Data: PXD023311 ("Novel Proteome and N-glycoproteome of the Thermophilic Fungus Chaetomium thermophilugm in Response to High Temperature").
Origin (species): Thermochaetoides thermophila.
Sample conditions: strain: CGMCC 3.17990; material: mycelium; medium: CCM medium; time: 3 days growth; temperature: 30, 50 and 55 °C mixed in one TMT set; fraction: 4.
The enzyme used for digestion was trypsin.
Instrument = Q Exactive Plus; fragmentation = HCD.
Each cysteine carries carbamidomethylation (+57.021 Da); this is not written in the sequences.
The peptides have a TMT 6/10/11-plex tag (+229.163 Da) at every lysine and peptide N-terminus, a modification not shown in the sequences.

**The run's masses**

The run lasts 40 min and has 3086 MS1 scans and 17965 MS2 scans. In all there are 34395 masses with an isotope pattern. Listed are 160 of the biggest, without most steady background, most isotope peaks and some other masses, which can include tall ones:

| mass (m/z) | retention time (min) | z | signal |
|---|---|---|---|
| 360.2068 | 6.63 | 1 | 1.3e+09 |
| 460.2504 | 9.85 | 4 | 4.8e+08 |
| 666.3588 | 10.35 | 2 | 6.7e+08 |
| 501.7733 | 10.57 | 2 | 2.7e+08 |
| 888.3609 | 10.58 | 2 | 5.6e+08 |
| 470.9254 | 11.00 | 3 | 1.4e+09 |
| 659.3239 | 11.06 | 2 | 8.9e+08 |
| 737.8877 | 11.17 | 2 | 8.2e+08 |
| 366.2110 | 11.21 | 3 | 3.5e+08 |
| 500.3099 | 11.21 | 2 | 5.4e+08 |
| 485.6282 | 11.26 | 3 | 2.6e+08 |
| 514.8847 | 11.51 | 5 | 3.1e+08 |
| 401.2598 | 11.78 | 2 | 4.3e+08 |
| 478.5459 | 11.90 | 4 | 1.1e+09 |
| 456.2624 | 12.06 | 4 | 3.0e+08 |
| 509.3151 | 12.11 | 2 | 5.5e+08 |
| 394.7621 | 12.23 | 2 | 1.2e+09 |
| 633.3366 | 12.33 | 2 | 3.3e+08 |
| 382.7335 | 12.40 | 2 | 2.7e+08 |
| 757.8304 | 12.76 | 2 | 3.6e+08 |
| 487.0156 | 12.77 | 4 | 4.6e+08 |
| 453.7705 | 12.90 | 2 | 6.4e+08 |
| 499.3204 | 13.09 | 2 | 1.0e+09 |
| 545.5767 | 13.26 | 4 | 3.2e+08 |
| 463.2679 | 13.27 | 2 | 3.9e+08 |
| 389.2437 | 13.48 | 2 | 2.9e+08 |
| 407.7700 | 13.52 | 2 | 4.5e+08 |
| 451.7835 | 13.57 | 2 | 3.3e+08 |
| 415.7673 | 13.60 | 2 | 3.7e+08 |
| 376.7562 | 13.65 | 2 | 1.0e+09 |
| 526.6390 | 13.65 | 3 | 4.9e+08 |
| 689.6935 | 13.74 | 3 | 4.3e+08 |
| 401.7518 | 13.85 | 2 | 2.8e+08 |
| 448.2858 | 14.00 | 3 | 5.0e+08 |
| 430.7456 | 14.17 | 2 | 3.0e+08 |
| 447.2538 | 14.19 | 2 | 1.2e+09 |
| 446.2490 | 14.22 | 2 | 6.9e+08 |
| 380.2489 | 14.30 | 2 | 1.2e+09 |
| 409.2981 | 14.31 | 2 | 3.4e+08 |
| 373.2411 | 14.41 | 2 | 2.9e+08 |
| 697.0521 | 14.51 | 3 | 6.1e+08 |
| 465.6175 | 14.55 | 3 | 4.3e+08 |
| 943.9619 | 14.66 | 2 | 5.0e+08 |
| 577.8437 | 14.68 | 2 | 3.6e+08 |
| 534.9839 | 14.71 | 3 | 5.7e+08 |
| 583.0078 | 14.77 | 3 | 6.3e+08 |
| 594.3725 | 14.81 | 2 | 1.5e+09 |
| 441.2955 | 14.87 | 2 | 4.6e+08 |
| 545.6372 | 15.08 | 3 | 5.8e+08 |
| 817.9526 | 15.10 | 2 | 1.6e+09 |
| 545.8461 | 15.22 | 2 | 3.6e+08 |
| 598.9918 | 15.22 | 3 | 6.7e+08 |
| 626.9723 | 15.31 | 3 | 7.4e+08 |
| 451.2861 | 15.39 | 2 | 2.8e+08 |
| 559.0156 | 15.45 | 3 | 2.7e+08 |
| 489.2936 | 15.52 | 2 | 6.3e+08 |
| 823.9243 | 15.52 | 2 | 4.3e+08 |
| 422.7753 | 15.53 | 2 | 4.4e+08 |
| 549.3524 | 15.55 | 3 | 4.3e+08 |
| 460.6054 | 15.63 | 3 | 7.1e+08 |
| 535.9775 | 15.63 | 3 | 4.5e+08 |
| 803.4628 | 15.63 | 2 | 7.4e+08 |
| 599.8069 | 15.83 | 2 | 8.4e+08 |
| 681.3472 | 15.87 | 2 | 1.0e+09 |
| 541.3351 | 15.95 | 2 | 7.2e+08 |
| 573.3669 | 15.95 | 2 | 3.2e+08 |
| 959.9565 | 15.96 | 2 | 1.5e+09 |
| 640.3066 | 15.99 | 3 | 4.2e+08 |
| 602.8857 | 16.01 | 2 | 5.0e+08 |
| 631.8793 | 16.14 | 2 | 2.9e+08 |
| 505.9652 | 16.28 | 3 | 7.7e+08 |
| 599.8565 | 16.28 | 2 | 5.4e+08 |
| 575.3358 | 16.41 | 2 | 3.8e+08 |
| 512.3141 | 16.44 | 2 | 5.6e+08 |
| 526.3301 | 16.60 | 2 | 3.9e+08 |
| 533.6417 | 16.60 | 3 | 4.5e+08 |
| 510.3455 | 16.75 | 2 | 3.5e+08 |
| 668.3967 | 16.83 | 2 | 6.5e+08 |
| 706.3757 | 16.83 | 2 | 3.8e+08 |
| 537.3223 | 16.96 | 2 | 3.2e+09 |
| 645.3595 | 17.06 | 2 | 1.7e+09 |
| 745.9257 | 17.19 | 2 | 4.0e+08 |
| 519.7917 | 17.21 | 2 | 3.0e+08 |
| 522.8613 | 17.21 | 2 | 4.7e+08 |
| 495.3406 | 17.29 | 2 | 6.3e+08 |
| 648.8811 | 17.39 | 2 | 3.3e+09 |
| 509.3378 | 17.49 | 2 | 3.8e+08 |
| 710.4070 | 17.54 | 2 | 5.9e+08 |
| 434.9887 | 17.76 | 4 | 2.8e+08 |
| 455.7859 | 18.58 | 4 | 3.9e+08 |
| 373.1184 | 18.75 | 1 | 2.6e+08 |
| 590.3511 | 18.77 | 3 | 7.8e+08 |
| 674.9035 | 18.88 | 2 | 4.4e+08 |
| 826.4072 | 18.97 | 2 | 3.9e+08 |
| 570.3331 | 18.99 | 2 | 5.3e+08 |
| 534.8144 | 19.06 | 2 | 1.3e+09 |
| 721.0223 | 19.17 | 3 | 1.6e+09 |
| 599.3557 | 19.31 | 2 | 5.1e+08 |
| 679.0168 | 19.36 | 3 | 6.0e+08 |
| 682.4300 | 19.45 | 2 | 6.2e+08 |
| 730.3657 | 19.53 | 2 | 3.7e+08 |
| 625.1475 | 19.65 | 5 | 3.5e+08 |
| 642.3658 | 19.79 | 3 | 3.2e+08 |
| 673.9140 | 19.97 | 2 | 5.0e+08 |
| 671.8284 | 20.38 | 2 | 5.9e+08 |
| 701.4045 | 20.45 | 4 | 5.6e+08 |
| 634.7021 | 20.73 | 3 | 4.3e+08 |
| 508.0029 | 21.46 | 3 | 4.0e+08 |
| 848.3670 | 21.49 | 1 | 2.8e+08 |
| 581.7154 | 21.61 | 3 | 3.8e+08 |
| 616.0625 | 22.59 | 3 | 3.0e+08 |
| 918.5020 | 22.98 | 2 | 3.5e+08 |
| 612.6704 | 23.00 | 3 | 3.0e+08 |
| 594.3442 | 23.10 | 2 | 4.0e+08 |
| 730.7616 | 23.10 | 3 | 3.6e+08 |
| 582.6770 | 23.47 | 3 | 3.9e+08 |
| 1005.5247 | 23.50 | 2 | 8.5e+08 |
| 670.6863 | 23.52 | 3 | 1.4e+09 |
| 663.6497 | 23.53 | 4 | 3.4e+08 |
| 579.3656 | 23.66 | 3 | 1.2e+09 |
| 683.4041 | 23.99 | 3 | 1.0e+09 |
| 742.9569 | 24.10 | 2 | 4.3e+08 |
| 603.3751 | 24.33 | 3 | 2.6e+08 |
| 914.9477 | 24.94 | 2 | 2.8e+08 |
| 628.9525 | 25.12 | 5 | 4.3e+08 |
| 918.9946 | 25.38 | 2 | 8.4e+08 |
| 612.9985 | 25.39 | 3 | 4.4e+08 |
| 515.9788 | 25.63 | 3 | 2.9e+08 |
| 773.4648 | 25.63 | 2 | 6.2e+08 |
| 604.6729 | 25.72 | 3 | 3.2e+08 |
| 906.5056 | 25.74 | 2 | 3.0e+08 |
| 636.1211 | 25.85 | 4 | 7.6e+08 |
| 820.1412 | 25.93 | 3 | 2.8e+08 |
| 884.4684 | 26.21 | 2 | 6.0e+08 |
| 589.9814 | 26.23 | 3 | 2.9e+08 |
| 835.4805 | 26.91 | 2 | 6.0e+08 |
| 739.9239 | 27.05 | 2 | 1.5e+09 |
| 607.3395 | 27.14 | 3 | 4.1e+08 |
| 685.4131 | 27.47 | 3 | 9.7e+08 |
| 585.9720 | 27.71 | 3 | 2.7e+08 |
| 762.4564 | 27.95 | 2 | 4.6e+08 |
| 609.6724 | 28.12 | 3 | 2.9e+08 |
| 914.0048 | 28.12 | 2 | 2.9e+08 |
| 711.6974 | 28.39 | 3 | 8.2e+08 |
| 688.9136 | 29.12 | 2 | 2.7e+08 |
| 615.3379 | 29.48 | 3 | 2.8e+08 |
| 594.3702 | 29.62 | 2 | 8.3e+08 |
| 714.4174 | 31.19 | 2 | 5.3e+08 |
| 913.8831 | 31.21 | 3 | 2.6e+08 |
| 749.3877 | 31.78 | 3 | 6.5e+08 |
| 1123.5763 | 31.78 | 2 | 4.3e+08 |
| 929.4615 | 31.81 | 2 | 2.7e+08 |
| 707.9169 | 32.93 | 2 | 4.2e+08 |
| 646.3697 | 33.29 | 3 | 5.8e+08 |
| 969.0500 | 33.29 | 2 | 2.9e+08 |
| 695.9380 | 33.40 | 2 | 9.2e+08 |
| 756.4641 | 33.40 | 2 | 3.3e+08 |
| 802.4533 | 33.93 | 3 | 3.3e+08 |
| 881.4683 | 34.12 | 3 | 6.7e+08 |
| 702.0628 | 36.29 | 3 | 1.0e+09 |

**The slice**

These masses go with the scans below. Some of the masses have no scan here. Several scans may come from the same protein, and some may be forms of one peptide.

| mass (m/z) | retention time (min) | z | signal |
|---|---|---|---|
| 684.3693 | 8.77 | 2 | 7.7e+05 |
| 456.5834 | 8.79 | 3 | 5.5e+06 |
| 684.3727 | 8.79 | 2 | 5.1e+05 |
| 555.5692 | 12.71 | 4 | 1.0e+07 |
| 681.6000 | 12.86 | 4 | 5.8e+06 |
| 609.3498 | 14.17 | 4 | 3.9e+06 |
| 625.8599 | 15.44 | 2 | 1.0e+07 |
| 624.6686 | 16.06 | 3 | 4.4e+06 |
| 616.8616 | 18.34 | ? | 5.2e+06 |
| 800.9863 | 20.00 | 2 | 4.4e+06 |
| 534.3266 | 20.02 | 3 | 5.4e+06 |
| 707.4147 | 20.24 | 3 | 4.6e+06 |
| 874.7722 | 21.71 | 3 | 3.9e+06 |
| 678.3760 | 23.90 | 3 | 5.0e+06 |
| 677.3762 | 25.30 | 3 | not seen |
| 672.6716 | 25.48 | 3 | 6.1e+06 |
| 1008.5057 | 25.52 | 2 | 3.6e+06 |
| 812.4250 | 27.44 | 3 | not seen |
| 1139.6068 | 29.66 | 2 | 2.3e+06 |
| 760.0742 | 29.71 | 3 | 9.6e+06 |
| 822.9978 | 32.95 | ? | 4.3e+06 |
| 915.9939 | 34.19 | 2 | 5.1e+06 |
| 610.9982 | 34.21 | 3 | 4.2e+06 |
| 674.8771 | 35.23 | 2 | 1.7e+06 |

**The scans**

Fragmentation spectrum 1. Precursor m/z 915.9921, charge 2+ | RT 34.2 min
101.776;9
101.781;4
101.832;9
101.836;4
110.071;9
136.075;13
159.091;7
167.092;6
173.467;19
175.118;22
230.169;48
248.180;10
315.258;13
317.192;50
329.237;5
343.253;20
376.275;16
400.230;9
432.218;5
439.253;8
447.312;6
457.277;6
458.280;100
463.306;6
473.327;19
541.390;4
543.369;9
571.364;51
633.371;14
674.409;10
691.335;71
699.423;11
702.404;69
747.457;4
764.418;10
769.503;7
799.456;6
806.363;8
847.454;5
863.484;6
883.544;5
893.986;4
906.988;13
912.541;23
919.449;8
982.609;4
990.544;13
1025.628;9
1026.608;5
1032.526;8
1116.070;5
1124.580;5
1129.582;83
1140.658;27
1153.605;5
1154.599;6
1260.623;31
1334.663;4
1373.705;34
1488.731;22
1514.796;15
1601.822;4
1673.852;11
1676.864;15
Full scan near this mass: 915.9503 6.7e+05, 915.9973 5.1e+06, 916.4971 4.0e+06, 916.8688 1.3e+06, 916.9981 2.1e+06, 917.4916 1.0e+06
Top candidate: LDIMPLLDSATDAAR
Est. probability: 99%
Source protein: Pentafunctional AROM polypeptide (CTHT_0008860, G0S061, Chaetomium thermophilum)
Fragment ions:
y1 175.118
whole tag 230.169
a1 315.258
y3 317.192
b1 343.253
y4 432.218
internal-PLLD 439.253
b2 458.280
a3 543.369
b3 571.364
a4 674.409
y7 691.335
b4 702.404
b5 799.456
y8 806.363
parent-H2O^2 906.988
b6 912.541
y9 919.449
b7 1025.628
y10 1032.526
y11 1129.582
b8 1140.658
y12 1260.623
y13 1373.705
y14 1488.731
b12 1514.796

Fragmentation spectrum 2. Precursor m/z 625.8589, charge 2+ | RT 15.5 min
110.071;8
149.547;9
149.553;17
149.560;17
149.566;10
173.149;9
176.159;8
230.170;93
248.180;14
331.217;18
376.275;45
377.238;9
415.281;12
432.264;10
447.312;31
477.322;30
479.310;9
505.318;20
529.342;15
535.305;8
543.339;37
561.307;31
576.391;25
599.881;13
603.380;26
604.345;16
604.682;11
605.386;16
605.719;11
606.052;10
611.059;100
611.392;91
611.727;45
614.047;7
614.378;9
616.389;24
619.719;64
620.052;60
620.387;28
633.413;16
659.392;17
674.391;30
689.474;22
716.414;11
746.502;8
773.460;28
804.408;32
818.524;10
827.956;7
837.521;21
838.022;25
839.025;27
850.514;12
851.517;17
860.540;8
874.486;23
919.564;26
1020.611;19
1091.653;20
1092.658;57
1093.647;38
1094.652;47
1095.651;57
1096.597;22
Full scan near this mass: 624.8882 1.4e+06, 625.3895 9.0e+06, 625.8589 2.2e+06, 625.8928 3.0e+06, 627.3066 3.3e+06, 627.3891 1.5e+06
Top candidate: FGTGPDAK
Est. probability: 90%
Source protein: Signal peptidase complex catalytic subunit SEC11 (CTHT_0035830, G0S718, Chaetomium thermophilum)
Fragment ions:
whole tag 230.170
y1 376.275
b1 377.238
y2 447.312
b3 535.305
y4 659.392
y5 716.414
b6 804.408
y7 874.486
Likely also present: TTELVTK (2+, m/z 625.39): b2 432.264, y2 477.322, b3 561.307, y3 576.391, b4 674.391, y4 689.474, b5 773.460, y6 919.564

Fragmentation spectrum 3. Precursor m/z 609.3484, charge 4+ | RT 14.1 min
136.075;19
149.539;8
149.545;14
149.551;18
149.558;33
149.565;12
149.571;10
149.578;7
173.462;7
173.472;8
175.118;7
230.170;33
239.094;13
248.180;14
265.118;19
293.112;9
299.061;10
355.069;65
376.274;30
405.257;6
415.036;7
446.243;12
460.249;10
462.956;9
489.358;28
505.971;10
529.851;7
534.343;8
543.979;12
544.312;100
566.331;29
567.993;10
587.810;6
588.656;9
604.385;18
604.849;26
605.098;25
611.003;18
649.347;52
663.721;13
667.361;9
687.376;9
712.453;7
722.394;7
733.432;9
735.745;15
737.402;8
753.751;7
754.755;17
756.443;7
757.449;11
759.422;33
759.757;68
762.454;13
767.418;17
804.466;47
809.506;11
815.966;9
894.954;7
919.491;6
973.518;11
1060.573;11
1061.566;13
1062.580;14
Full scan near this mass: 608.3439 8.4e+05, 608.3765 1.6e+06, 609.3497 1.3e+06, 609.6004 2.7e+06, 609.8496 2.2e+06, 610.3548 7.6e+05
Top candidate: TDKKPEEDAEDLK
Est. probability: 99%
Source protein: H/ACA ribonucleoprotein complex subunit 2 (CTHT_0063460, G0SEE5, Chaetomium thermophilum)
Fragment ions:
whole tag 230.170
y1 376.274
b2 446.243
y6^2 460.249
b6^3 462.956
y2 489.358
b7^3 505.971
b8^3 544.312
b9^3 567.993
y3 604.385
parent-H2O^4 604.849
parent-NH3^4 605.098
b10^3 611.003
b11^3 649.347
y11^3 663.721
y4 733.432
y5 804.466
b8^2 815.966
y6 919.491
b11^2 973.518

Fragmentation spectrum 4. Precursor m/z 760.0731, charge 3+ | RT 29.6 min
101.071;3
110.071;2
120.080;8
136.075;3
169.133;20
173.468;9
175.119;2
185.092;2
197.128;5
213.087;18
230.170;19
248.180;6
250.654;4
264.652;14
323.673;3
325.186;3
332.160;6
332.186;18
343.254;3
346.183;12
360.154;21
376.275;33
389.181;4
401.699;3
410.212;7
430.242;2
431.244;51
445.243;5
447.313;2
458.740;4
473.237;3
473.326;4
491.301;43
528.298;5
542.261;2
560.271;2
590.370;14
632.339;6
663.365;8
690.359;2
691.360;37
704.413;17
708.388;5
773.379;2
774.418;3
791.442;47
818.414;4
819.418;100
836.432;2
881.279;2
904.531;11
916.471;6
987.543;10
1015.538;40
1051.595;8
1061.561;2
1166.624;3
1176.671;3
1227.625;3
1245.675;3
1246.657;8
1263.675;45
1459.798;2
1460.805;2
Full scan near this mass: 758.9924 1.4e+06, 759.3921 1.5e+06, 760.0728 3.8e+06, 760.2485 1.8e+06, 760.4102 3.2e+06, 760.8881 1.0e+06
Top candidate: SNPYQPVPDFLSNVDK
Est. probability: 99%
Source protein: homocitrate synthase (CTHT_0044760, G0S969, Chaetomium thermophilum)
Fragment ions:
Q immonium 101.071
F immonium 120.080
Y immonium 136.075
internal-PV-CO 169.133
internal-PD-CO 185.092
internal-PV 197.128
internal-PD 213.087
whole tag 230.170
internal-QPV 325.186
internal-PDF 360.154
y1 376.275
internal-PYQ 389.181
b2 431.244
internal-PDFL 473.237
y2 491.301
b3 528.298
internal-PDFLS 560.271
y3 590.370
y9^2 632.339
a4 663.365
b4 691.360
y4 704.413
y5-NH3 774.418
y5 791.442
b5 819.418
y6 904.531
b6 916.471
a7 987.543
b7 1015.538
y7 1051.595
y8 1166.624
b9 1227.625
y9-H2O 1245.675
y9-NH3 1246.657
y9 1263.675
y11 1459.798
y11 13C 1460.805

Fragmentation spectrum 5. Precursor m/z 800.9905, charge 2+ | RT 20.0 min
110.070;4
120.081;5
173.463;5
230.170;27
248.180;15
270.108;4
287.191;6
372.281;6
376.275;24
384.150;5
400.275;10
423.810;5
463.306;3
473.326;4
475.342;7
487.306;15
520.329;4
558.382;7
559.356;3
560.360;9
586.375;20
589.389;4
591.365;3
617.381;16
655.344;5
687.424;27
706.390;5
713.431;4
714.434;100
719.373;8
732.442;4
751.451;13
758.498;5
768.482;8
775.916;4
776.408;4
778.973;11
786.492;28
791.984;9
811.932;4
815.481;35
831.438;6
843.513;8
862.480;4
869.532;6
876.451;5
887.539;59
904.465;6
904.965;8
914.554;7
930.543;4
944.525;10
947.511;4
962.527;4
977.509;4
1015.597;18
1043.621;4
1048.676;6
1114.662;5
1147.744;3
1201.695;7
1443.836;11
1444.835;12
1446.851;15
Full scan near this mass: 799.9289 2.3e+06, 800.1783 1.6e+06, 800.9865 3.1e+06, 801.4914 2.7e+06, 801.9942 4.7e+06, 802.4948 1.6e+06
Top candidate: GLSVTVTPPGSK
Est. probability: 90%
Source protein: Pentafunctional AROM polypeptide (CTHT_0008860, G0S061, Chaetomium thermophilum)
Fragment ions:
whole tag 230.170
b1 287.191
a2 372.281
y1 376.275
b2 400.275
y2 463.306
b3 487.306
y3 520.329
a4 558.382
b4 586.375
y4 617.381
b5 687.424
y5 714.434
a6 758.498
b6-H2O 768.482
b6 786.492
parent-H2O^2 791.984
y6 815.481
b7-H2O 869.532
b7 887.539
y7 914.554
y8 1015.597
y9 1114.662
y10 1201.695

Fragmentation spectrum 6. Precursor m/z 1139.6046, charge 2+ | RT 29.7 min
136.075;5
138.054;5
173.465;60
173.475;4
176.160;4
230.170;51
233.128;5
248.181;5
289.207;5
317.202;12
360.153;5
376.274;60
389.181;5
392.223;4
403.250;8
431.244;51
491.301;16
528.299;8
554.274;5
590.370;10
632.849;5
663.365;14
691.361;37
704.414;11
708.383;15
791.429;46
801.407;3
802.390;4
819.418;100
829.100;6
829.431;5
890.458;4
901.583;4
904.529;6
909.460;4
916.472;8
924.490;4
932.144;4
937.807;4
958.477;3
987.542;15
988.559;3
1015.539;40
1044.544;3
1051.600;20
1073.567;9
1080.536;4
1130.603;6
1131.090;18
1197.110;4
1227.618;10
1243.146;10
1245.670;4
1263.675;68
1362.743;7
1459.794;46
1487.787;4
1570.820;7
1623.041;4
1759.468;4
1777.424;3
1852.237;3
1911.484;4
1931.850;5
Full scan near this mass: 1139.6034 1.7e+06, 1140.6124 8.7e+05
Same neutral mass as scan 4, at another charge and at about the same time. Recurring here: that scan's y1, y2, y3, y4, y6, y7, y9 and y11.
Top candidate: SNPYQPVPDFLSNVDK
Est. probability: 99%
Source protein: homocitrate synthase (CTHT_0044760, G0S969, Chaetomium thermophilum)
Fragment ions:
Y immonium 136.075
whole tag 230.170
a1 289.207
b1 317.202
internal-PDF 360.153
y1 376.274
internal-PYQ 389.181
a2 403.250
b2 431.244
y2 491.301
b3 528.299
y3 590.370
a4 663.365
b4 691.361
y4 704.414
a5 791.429
b5-H2O 801.407
b5-NH3 802.390
b5 819.418
y6 904.529
b6 916.472
y14^2 924.490
a7 987.542
b7 1015.539
y7 1051.600
parent-H2O^2 1130.603
parent-NH3^2 1131.090
b9 1227.618
y9-H2O 1245.670
y9 1263.675
y10 1362.743
y11 1459.794
y12-NH3 1570.820

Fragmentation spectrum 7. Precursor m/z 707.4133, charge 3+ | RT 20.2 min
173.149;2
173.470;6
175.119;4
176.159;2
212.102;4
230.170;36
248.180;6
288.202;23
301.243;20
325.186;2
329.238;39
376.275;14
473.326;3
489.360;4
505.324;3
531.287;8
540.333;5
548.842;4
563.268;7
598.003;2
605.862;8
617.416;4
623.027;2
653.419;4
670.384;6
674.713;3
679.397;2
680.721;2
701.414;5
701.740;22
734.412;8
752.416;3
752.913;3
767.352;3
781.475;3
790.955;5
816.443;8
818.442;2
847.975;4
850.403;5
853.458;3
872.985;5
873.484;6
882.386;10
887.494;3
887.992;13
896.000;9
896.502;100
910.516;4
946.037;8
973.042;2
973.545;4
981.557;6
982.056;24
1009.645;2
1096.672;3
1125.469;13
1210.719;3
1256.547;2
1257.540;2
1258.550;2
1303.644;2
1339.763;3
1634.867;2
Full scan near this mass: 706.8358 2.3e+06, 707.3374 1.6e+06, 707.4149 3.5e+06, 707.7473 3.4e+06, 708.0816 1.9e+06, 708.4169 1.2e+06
Top candidate: unidentified

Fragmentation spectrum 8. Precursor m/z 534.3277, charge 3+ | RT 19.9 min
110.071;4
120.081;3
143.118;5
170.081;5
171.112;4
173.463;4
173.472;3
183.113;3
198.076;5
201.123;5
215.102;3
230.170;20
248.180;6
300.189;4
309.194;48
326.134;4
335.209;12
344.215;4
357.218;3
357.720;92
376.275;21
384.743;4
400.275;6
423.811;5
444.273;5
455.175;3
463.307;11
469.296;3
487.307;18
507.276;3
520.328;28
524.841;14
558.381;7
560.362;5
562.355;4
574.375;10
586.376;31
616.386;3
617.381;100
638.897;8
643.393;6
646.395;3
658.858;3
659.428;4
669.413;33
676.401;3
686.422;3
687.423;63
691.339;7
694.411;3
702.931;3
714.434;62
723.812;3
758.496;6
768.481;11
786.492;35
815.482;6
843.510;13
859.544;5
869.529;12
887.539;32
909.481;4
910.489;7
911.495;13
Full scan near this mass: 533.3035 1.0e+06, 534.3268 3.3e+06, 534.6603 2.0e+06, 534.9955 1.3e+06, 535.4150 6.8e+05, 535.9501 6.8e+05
The same neutral mass as scan 5, at another charge and at about the same time. Recurring here: that scan's b6, b7, y1, y2, y3, y4, y5 and y6.
Top candidate: GLSVTVTPPGSK
Est. probability: 99%
Source protein: Pentafunctional AROM polypeptide (CTHT_0008860, G0S061, Chaetomium thermophilum)
Fragment ions:
internal-LS-H2O 183.113
internal-LS 201.123
whole tag 230.170
y4-H2O^2 300.189
y4^2 309.194
y5^2 357.720
y1 376.275
b2 400.275
y2 463.307
b3-H2O 469.296
b3 487.307
y3 520.328
a4 558.381
b4 586.376
y4 617.381
a5 659.428
b5-H2O 669.413
b5 687.423
y5 714.434
a6 758.496
b6-H2O 768.481
b6 786.492
y6 815.482
a7 859.544
b7-H2O 869.529
b7 887.539

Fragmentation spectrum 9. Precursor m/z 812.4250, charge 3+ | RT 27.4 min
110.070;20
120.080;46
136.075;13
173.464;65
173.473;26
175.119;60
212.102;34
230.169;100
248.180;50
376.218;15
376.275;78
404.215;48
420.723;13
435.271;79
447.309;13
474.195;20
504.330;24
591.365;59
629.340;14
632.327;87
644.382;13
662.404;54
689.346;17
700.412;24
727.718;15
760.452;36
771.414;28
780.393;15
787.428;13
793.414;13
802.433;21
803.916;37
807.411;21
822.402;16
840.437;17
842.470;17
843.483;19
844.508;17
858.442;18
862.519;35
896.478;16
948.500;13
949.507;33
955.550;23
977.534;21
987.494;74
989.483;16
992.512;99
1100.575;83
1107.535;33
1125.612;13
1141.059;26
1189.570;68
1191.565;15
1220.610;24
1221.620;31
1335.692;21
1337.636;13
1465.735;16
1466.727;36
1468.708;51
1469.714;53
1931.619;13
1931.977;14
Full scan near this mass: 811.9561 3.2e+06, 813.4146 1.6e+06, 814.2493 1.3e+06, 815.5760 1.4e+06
Top candidate: NPTSAASELPNFDSLASQK
Est. probability: 90%
Source protein: Putative chitin synthase regulatory factor (CTHT_0014410, G0S1Q2, Chaetomium thermophilum)
Fragment ions:
F immonium 120.080
whole tag 230.169
y1 376.275
internal-PNFD 474.195
y2 504.330
y3 591.365
b4 629.340
y4-H2O 644.382
y4 662.404
b6 771.414
b7-H2O 840.437
y6-H2O 844.508
b7 858.442
y6 862.519
y7 977.534
b8 987.494
y17-NH3^2 989.483
b9 1100.575
y9-NH3 1221.620
y10 1335.692
b17 1931.977

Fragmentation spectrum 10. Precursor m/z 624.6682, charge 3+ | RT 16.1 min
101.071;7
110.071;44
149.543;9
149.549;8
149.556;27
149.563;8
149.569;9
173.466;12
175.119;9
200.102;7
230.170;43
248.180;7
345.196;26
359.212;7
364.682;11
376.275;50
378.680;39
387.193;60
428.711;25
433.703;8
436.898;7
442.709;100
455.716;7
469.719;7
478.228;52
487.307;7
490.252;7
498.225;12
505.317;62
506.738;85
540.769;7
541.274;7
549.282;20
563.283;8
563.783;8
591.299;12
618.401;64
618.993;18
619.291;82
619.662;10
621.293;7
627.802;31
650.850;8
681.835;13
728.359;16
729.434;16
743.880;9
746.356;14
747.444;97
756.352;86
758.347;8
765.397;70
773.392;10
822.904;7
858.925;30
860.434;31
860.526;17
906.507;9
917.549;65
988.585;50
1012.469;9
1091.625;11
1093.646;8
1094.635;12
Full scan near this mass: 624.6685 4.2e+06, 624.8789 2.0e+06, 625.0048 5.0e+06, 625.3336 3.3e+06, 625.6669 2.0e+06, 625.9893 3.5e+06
Top candidate: EMEHQAGIEIEK
Est. probability: 99%
Source protein: Insecticidal crystal toxin domain-containing protein (CTHT_0001460, G0RZ25, Chaetomium thermophilum)
Fragment ions:
Q immonium 101.071
H immonium 110.071
internal-QA 200.102
whole tag 230.170
b1 359.212
y1 376.275
b4^2 378.680
b5-H2O^2 433.703
b5^2 442.709
b6-NH3^2 469.719
b6^2 478.228
y2-H2O 487.307
b2 490.252
b7-NH3^2 498.225
y2 505.317
b7^2 506.738
b8^2 563.283
b8^2 13C 563.783
a3 591.299
y3 618.401
parent-NH3^3 618.993
b3 619.291
b9^2 627.802
a4 728.359
y4-H2O 729.434
y4 747.444
b4 756.352
y5 860.526
y6 917.549
y7 988.585
b7 1012.469

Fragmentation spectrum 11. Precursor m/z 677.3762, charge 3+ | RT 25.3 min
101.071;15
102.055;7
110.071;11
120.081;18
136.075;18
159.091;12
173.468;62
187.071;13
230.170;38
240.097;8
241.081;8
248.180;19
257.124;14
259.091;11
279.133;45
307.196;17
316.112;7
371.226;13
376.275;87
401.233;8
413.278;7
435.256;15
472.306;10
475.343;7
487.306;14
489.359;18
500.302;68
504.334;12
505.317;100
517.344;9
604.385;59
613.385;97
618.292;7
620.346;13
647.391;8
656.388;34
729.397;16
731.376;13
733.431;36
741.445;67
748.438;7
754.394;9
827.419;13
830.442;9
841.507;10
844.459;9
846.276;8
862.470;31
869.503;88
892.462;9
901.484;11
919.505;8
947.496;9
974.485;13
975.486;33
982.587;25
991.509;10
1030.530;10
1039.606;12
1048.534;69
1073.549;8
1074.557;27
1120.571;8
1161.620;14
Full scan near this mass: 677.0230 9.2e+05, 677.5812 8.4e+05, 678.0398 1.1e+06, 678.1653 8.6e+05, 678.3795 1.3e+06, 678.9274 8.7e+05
Top candidate: GNVIQQIGEEEVEK
Est. probability: 99%
Source protein: Aspartic-type endopeptidase-like protein (CTHT_0015070, G0S1W5, Chaetomium thermophilum)
Fragment ions:
Q immonium 101.071
E immonium 102.055
internal-GE 187.071
whole tag 230.170
internal-EE-H2O 241.081
internal-QQ 257.124
internal-EE 259.091
internal-GEE 316.112
y1 376.275
b2 401.233
a3 472.306
y2-H2O 487.306
b3 500.302
y2 505.317
y3 604.385
b4 613.385
y4 733.431
b5 741.445
a6 841.507
y5-H2O 844.459
y5 862.470
b6 869.503
y6-NH3 974.485
b7 982.587
y6 991.509
y7-H2O 1030.530
b8 1039.606
y7 1048.534
y8 1161.620

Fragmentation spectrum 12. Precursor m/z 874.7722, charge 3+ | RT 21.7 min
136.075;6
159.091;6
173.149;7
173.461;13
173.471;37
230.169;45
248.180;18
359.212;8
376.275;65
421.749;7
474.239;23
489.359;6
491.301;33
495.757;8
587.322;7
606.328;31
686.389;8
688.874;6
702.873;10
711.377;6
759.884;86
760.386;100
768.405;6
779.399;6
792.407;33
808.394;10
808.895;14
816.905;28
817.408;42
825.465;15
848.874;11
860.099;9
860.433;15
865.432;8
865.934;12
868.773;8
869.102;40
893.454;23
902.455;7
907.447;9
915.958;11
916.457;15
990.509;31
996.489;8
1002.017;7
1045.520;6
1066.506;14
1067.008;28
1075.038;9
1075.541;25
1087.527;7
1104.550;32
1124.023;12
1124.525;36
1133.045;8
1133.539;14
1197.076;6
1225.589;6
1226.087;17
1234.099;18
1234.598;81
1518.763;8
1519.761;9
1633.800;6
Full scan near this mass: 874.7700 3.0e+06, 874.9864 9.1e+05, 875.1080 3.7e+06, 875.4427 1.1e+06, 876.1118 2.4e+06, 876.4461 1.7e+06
Top candidate: EDLVRPATYEDNPTWDDK
Est. probability: 99%
Source protein: Insecticidal crystal toxin domain-containing protein (CTHT_0001460, G0RZ25, Chaetomium thermophilum)
Fragment ions:
Y immonium 136.075
W immonium 159.091
whole tag 230.169
b1 359.212
y1 376.275
b5^2 421.749
b2 474.239
y2 491.301
y6^2 495.757
b3 587.322
y3 606.328
b4 686.389
b11^2 759.884
b11^2 13C 760.386
y4 792.407
b12-NH3^2 808.394
b12-NH3^2 13C 808.895
b12^2 816.905
b12^2 13C 817.408
b5-NH3 825.465
b13^2 865.432
b13^2 13C 865.934
parent-H2O^3 868.773
parent-NH3^3 869.102
y5 893.454
b14-NH3^2 907.447
b14^2 915.958
b14^2 13C 916.457
y6 990.509
b16^2 1066.506
b16^2 13C 1067.008
y16^2 1075.038
y7-NH3 1087.527
y7 1104.550
b17^2 1124.023
b11 1518.763
b11 13C 1519.761

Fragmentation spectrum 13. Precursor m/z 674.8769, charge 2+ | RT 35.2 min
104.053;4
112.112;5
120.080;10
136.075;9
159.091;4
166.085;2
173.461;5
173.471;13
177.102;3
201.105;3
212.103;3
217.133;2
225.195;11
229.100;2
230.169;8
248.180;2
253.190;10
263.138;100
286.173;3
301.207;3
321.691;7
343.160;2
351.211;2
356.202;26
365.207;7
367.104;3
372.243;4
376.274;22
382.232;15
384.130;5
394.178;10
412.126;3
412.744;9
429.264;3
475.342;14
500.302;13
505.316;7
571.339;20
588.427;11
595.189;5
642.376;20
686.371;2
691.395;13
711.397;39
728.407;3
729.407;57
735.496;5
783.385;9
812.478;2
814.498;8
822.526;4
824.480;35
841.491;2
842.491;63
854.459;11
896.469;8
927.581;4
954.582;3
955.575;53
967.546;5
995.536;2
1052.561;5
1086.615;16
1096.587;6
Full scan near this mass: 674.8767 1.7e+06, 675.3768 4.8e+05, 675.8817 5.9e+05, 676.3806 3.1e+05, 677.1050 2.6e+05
Top candidate: AAGAAASLIMPF
Est. probability: 99%
Source protein: Putative proteasome protein (CTHT_0010260, G0S0J7, Chaetomium thermophilum)
Fragment ions:
M immonium 104.053
F immonium 120.080
y1 166.085
internal-MP-CO 201.105
internal-MP 229.100
whole tag 230.169
y2 263.138
b1 301.207
b2 372.243
y3 394.178
b3 429.264
b4 500.302
b5 571.339
b6 642.376
b7-H2O 711.397
b7 729.407
a8 814.498
b8-H2O 824.480
b8 842.491
a9 927.581
b9 955.575
b10 1086.615

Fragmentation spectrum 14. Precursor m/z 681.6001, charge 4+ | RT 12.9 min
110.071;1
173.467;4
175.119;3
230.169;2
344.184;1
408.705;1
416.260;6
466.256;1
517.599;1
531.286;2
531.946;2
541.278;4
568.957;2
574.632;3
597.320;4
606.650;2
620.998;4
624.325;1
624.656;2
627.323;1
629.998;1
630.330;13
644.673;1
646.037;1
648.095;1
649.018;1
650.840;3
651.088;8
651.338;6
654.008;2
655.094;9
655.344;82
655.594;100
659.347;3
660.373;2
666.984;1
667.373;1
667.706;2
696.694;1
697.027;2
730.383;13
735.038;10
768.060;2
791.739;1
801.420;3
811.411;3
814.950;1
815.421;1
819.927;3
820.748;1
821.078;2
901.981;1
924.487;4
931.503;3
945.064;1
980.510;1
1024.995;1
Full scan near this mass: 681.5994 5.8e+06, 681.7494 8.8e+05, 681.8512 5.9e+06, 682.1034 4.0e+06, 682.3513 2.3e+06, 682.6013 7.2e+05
Top candidate: none found

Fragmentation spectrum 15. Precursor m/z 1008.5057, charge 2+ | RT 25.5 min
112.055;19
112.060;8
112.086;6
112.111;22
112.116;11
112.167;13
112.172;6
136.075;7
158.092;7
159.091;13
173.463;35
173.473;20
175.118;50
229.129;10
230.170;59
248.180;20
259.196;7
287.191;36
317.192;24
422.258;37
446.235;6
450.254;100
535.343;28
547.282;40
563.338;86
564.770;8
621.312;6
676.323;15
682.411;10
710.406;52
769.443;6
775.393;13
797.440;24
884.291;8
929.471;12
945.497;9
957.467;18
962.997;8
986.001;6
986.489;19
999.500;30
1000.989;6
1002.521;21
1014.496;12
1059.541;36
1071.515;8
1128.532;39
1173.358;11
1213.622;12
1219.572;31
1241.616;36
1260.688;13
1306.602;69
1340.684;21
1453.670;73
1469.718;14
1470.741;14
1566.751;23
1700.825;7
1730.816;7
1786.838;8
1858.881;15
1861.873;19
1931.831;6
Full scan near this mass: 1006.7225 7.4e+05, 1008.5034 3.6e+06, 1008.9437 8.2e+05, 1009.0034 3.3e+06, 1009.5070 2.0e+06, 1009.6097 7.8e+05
Top candidate: GYIFSCGGGIVETEAAR
Est. probability: 99%
Source protein: Pentafunctional AROM polypeptide (CTHT_0008860, G0S061, Chaetomium thermophilum)
Fragment ions:
R-NH3 immonium 112.086
Y immonium 136.075
y1-NH3 158.092
y1 175.118
y2-NH3 229.129
whole tag 230.170
a1 259.196
b1 287.191
y3 317.192
a2 422.258
y4 446.235
b2 450.254
a3 535.343
y5 547.282
b3 563.338
y6 676.323
a4 682.411
b4 710.406
a5 769.443
y7 775.393
b5 797.440
a6 929.471
y9 945.497
b6 957.467
a7 986.489
parent-H2O^2 999.500
y10 1002.521
b7 1014.496
y11 1059.541
b8 1071.515
b9 1128.532
a10 1213.622
y12 1219.572
b10 1241.616
y13 1306.602
b11 1340.684
y14 1453.670
b12 1469.718
y15 1566.751

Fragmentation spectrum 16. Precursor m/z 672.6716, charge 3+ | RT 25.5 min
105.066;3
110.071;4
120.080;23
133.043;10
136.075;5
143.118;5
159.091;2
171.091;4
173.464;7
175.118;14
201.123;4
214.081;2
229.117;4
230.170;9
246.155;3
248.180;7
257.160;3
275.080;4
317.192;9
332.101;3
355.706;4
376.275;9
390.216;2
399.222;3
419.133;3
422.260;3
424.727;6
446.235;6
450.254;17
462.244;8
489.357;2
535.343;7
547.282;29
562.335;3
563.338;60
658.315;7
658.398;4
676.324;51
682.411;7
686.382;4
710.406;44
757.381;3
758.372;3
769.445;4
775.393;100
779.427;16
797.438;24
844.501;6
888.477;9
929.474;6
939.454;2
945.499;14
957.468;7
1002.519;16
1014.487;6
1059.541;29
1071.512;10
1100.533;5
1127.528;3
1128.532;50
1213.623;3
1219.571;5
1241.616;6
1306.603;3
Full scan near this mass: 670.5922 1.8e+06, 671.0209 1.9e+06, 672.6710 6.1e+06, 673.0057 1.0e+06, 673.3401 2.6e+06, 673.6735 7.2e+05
The same neutral mass as scan 15, in a different charge state and at about the same time. The peaks in common include scan 15's y5, y6, y7, y9, y10, y11, y12 and y13.
Top candidate: GYIFSCGGGIVETEAAR
Est. probability: 99%
Source protein: Pentafunctional AROM polypeptide (CTHT_0008860, G0S061, Chaetomium thermophilum)
Fragment ions:
F immonium 120.080
C(cam) immonium 133.043
Y immonium 136.075
y1 175.118
internal-VE-CO 201.123
internal-VE 229.117
whole tag 230.170
y2 246.155
internal-CGG 275.080
y3 317.192
internal-CGGG 332.101
internal-GIVE 399.222
a2 422.260
y4 446.235
b2 450.254
a3 535.343
y5 547.282
b3 563.338
y6-H2O 658.315
y6 676.324
a4 682.411
b4 710.406
y7-H2O 757.381
y7-NH3 758.372
a5 769.445
y7 775.393
b5-H2O 779.427
b5 797.438
y8 888.477
a6 929.474
b6-H2O 939.454
y9 945.499
b6 957.468
y10 1002.519
b7 1014.487
y11 1059.541
b8 1071.512
a9 1100.533
b9 1128.532
a10 1213.623
y12 1219.571
b10 1241.616
y13 1306.603

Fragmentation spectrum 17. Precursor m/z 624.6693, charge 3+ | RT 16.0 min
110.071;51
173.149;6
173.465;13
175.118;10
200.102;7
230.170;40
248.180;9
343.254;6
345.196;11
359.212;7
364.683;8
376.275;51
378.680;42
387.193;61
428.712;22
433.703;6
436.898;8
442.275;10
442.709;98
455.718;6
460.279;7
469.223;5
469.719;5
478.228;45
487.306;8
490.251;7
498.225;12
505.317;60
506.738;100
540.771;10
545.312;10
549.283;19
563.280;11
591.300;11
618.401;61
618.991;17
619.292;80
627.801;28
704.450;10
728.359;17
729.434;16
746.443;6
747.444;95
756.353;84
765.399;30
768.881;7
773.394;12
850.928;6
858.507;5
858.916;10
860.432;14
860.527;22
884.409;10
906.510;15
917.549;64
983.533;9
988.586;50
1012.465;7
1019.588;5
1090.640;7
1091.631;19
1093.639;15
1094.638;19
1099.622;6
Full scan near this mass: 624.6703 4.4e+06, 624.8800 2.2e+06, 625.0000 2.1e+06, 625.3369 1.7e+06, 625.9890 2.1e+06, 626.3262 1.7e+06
Same precursor as scan 10 and at about the same time. Recurring here: scan 10's b9^2, y1, y2, y3, y4, y5, y6 and y7.
Top candidate: EMEHQAGIEIEK
Est. probability: 99%
Source protein: Insecticidal crystal toxin domain-containing protein (CTHT_0001460, G0RZ25, Chaetomium thermophilum)
Fragment ions:
H immonium 110.071
internal-QA 200.102
whole tag 230.170
b1 359.212
y1 376.275
b4^2 378.680
b5-H2O^2 433.703
b5^2 442.709
b6-H2O^2 469.223
b6-NH3^2 469.719
b6^2 478.228
y2-H2O 487.306
b2 490.251
b7-NH3^2 498.225
y2 505.317
b7^2 506.738
b8^2 563.280
a3 591.300
y3 618.401
parent-NH3^3 618.991
b3 619.292
b9^2 627.801
a4 728.359
y4-H2O 729.434
y4 747.444
b4 756.353
y5 860.527
b5 884.409
y6 917.549
y7 988.586
b7 1012.465
y8-NH3 1099.622

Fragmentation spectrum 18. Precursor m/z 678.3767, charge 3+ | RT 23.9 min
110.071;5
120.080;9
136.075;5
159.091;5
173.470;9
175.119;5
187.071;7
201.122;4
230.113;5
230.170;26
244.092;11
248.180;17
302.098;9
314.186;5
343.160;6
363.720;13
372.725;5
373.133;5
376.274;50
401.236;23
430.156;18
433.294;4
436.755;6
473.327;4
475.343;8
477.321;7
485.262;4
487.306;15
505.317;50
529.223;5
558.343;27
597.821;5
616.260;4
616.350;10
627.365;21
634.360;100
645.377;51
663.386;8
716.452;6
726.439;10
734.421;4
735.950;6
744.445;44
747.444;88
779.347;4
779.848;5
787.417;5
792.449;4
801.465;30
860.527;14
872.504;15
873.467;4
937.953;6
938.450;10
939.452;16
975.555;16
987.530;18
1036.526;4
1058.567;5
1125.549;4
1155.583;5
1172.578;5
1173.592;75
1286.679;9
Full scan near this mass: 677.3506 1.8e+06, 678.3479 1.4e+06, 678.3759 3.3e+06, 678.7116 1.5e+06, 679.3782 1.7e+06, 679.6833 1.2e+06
Top candidate: GTVASVGADADIIEEK
Est. probability: 99%
Source protein: WD40 repeat-containing protein (CTHT_0004660, G0RXX8, Chaetomium thermophilum)
Fragment ions:
internal-AD 187.071
internal-TV 201.122
whole tag 230.170
internal-GAD 244.092
internal-DAD 302.098
internal-VGAD 343.160
internal-ADAD 373.133
y1 376.274
internal-IIEE 485.262
b3 487.306
y2 505.317
b4 558.343
y3-H2O 616.350
b5-H2O 627.365
y3 634.360
b5 645.377
a6 716.452
b6-H2O 726.439
b6 744.445
y4 747.444
b7 801.465
y5 860.527
b8 872.504
y6 975.555
b9 987.530
b10 1058.567
b11-H2O 1155.583
b11 1173.592
b12 1286.679

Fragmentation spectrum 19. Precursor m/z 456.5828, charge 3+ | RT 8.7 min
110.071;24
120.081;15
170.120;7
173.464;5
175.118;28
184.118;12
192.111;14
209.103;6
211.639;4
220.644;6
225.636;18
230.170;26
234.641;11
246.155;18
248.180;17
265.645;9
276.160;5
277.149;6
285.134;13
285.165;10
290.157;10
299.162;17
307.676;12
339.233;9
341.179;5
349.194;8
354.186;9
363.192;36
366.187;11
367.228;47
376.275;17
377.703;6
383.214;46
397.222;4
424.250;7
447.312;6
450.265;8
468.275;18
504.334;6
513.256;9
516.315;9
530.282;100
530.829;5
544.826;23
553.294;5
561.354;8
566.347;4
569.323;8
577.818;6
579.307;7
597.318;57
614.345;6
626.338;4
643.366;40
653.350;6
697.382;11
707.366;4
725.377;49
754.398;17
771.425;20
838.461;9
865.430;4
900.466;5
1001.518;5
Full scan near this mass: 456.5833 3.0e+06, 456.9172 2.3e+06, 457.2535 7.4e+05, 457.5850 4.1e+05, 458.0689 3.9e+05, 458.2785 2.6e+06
Top candidate: HTEQIFHAR
Est. probability: 90%
Source protein: DMAP1-binding domain-containing protein (CTHT_0022200, G0S415, Chaetomium thermophilum)
Fragment ions:
H immonium 110.071
F immonium 120.081
y1 175.118
b1^2 184.118
y3^2 192.111
internal-HA 209.103
b2-H2O^2 225.636
whole tag 230.170
b2^2 234.641
y2 246.155
y4^2 265.645
internal-FH 285.134
b3-H2O^2 290.157
b3^2 299.162
a1 339.233
b4-H2O^2 354.186
b4^2 363.192
y3-NH3 366.187
b1 367.228
y6-NH3^2 377.703
y3 383.214
b2-H2O 450.265
b2 468.275
y4-NH3 513.256
y4 530.282
a3 569.323
b3-H2O 579.307
b3 597.318
y5-NH3 626.338
y5 643.366
a4 697.382
b4-H2O 707.366
b4 725.377
y6-NH3 754.398
y6 771.425
b5 838.461
y7 900.466
y8 1001.518

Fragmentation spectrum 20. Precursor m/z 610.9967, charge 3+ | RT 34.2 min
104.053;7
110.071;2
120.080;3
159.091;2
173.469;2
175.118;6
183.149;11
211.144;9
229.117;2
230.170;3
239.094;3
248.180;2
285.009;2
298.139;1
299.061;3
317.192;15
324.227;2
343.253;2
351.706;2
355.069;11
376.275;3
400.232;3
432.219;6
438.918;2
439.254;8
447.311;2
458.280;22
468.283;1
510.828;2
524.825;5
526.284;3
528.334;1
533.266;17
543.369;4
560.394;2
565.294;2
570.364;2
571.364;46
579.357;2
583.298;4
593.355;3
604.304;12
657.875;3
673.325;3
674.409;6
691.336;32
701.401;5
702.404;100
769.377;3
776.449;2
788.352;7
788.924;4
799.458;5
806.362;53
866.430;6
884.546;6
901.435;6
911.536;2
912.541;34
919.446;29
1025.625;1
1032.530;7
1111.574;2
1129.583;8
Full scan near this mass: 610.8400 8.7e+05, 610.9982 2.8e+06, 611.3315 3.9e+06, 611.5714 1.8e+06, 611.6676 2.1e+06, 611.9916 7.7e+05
Same neutral mass as scan 1, in a different charge state and at about the same time. Recurring here: that scan's y1, y3, y4, y7, y8, y9, y10 and y11.
Top candidate: LDIMPLLDSATDAAR
Est. probability: 99%
Source protein: Pentafunctional AROM polypeptide (CTHT_0008860, G0S061, Chaetomium thermophilum)
Fragment ions:
M immonium 104.053
y1 175.118
internal-PL-CO 183.149
internal-PL 211.144
internal-DI 229.117
whole tag 230.170
y3 317.192
internal-PLL 324.227
b1 343.253
y4 432.219
internal-PLLD 439.254
b2 458.280
internal-PLLDS 526.284
y5 533.266
a3 543.369
y11^2 565.294
b3 571.364
y6 604.304
y7-H2O 673.325
a4 674.409
y7 691.336
b4 702.404
y8-H2O 788.352
b5 799.458
y8 806.362
a6 884.546
y9-H2O 901.435
b6 912.541
y9 919.446
b7 1025.625
y10 1032.530
y11-H2O 1111.574
y11 1129.583

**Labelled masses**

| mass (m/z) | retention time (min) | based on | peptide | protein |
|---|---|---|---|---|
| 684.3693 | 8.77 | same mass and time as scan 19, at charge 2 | HTEQIFHAR | DMAP1-binding domain-containing protein (G0S415) |
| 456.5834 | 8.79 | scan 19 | HTEQIFHAR | DMAP1-binding domain-containing protein (G0S415) |
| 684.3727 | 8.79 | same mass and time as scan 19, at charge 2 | HTEQIFHAR | DMAP1-binding domain-containing protein (G0S415) |
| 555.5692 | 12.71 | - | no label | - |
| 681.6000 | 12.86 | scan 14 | no label | - |
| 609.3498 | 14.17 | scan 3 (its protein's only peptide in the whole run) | TDKKPEEDAEDLK | H/ACA ribonucleoprotein complex subunit 2 (G0SEE5) (rests on one peptide) |
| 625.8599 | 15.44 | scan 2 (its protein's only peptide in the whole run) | FGTGPDAK | Signal peptidase complex catalytic subunit SEC11 (G0S718) (rests on one peptide) |
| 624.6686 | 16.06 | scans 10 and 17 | EMEHQAGIEIEK | Insecticidal crystal toxin domain-containing protein (G0RZ25) |
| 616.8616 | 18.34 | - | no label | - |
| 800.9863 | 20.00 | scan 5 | GLSVTVTPPGSK | Pentafunctional AROM polypeptide (G0S061) |
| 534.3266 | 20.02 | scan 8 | GLSVTVTPPGSK | Pentafunctional AROM polypeptide (G0S061) |
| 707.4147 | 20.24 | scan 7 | no label | - |
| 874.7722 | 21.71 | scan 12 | EDLVRPATYEDNPTWDDK | Insecticidal crystal toxin domain-containing protein (G0RZ25) |
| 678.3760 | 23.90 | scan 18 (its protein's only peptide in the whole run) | GTVASVGADADIIEEK | WD40 repeat-containing protein (G0RXX8) (rests on one peptide) |
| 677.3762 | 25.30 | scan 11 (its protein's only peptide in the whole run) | GNVIQQIGEEEVEK | Aspartic-type endopeptidase-like protein (G0S1W5) (rests on one peptide) |
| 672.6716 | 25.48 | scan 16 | GYIFSCGGGIVETEAAR | Pentafunctional AROM polypeptide (G0S061) |
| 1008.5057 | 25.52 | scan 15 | GYIFSCGGGIVETEAAR | Pentafunctional AROM polypeptide (G0S061) |
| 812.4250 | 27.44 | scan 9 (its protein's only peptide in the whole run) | NPTSAASELPNFDSLASQK | Putative chitin synthase regulatory factor (G0S1Q2) (rests on one peptide) |
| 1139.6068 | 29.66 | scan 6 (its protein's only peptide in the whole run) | SNPYQPVPDFLSNVDK | homocitrate synthase (G0S969) (rests on one peptide) |
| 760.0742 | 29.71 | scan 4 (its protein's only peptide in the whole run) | SNPYQPVPDFLSNVDK | homocitrate synthase (G0S969) (rests on one peptide) |
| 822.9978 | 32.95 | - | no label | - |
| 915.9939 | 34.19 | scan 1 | LDIMPLLDSATDAAR | Pentafunctional AROM polypeptide (G0S061) |
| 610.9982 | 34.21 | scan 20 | LDIMPLLDSATDAAR | Pentafunctional AROM polypeptide (G0S061) |
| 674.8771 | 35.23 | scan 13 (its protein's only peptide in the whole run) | AAGAAASLIMPF | Putative proteasome protein (G0S0J7) (rests on one peptide) |

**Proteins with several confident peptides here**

- Scans 1, 5, 8, 15, 16 and 20: 3 peptides of Pentafunctional AROM polypeptide (CTHT_0008860, G0S061, Chaetomium thermophilum). These scans cover residues 411-422, 942-958 and 1354-1368 of its 1581 residues.
- Scans 10, 12 and 17: 2 peptides of Insecticidal crystal toxin domain-containing protein (CTHT_0001460, G0RZ25, Chaetomium thermophilum). These scans cover residues 138-155 and 307-318 of its 404 residues.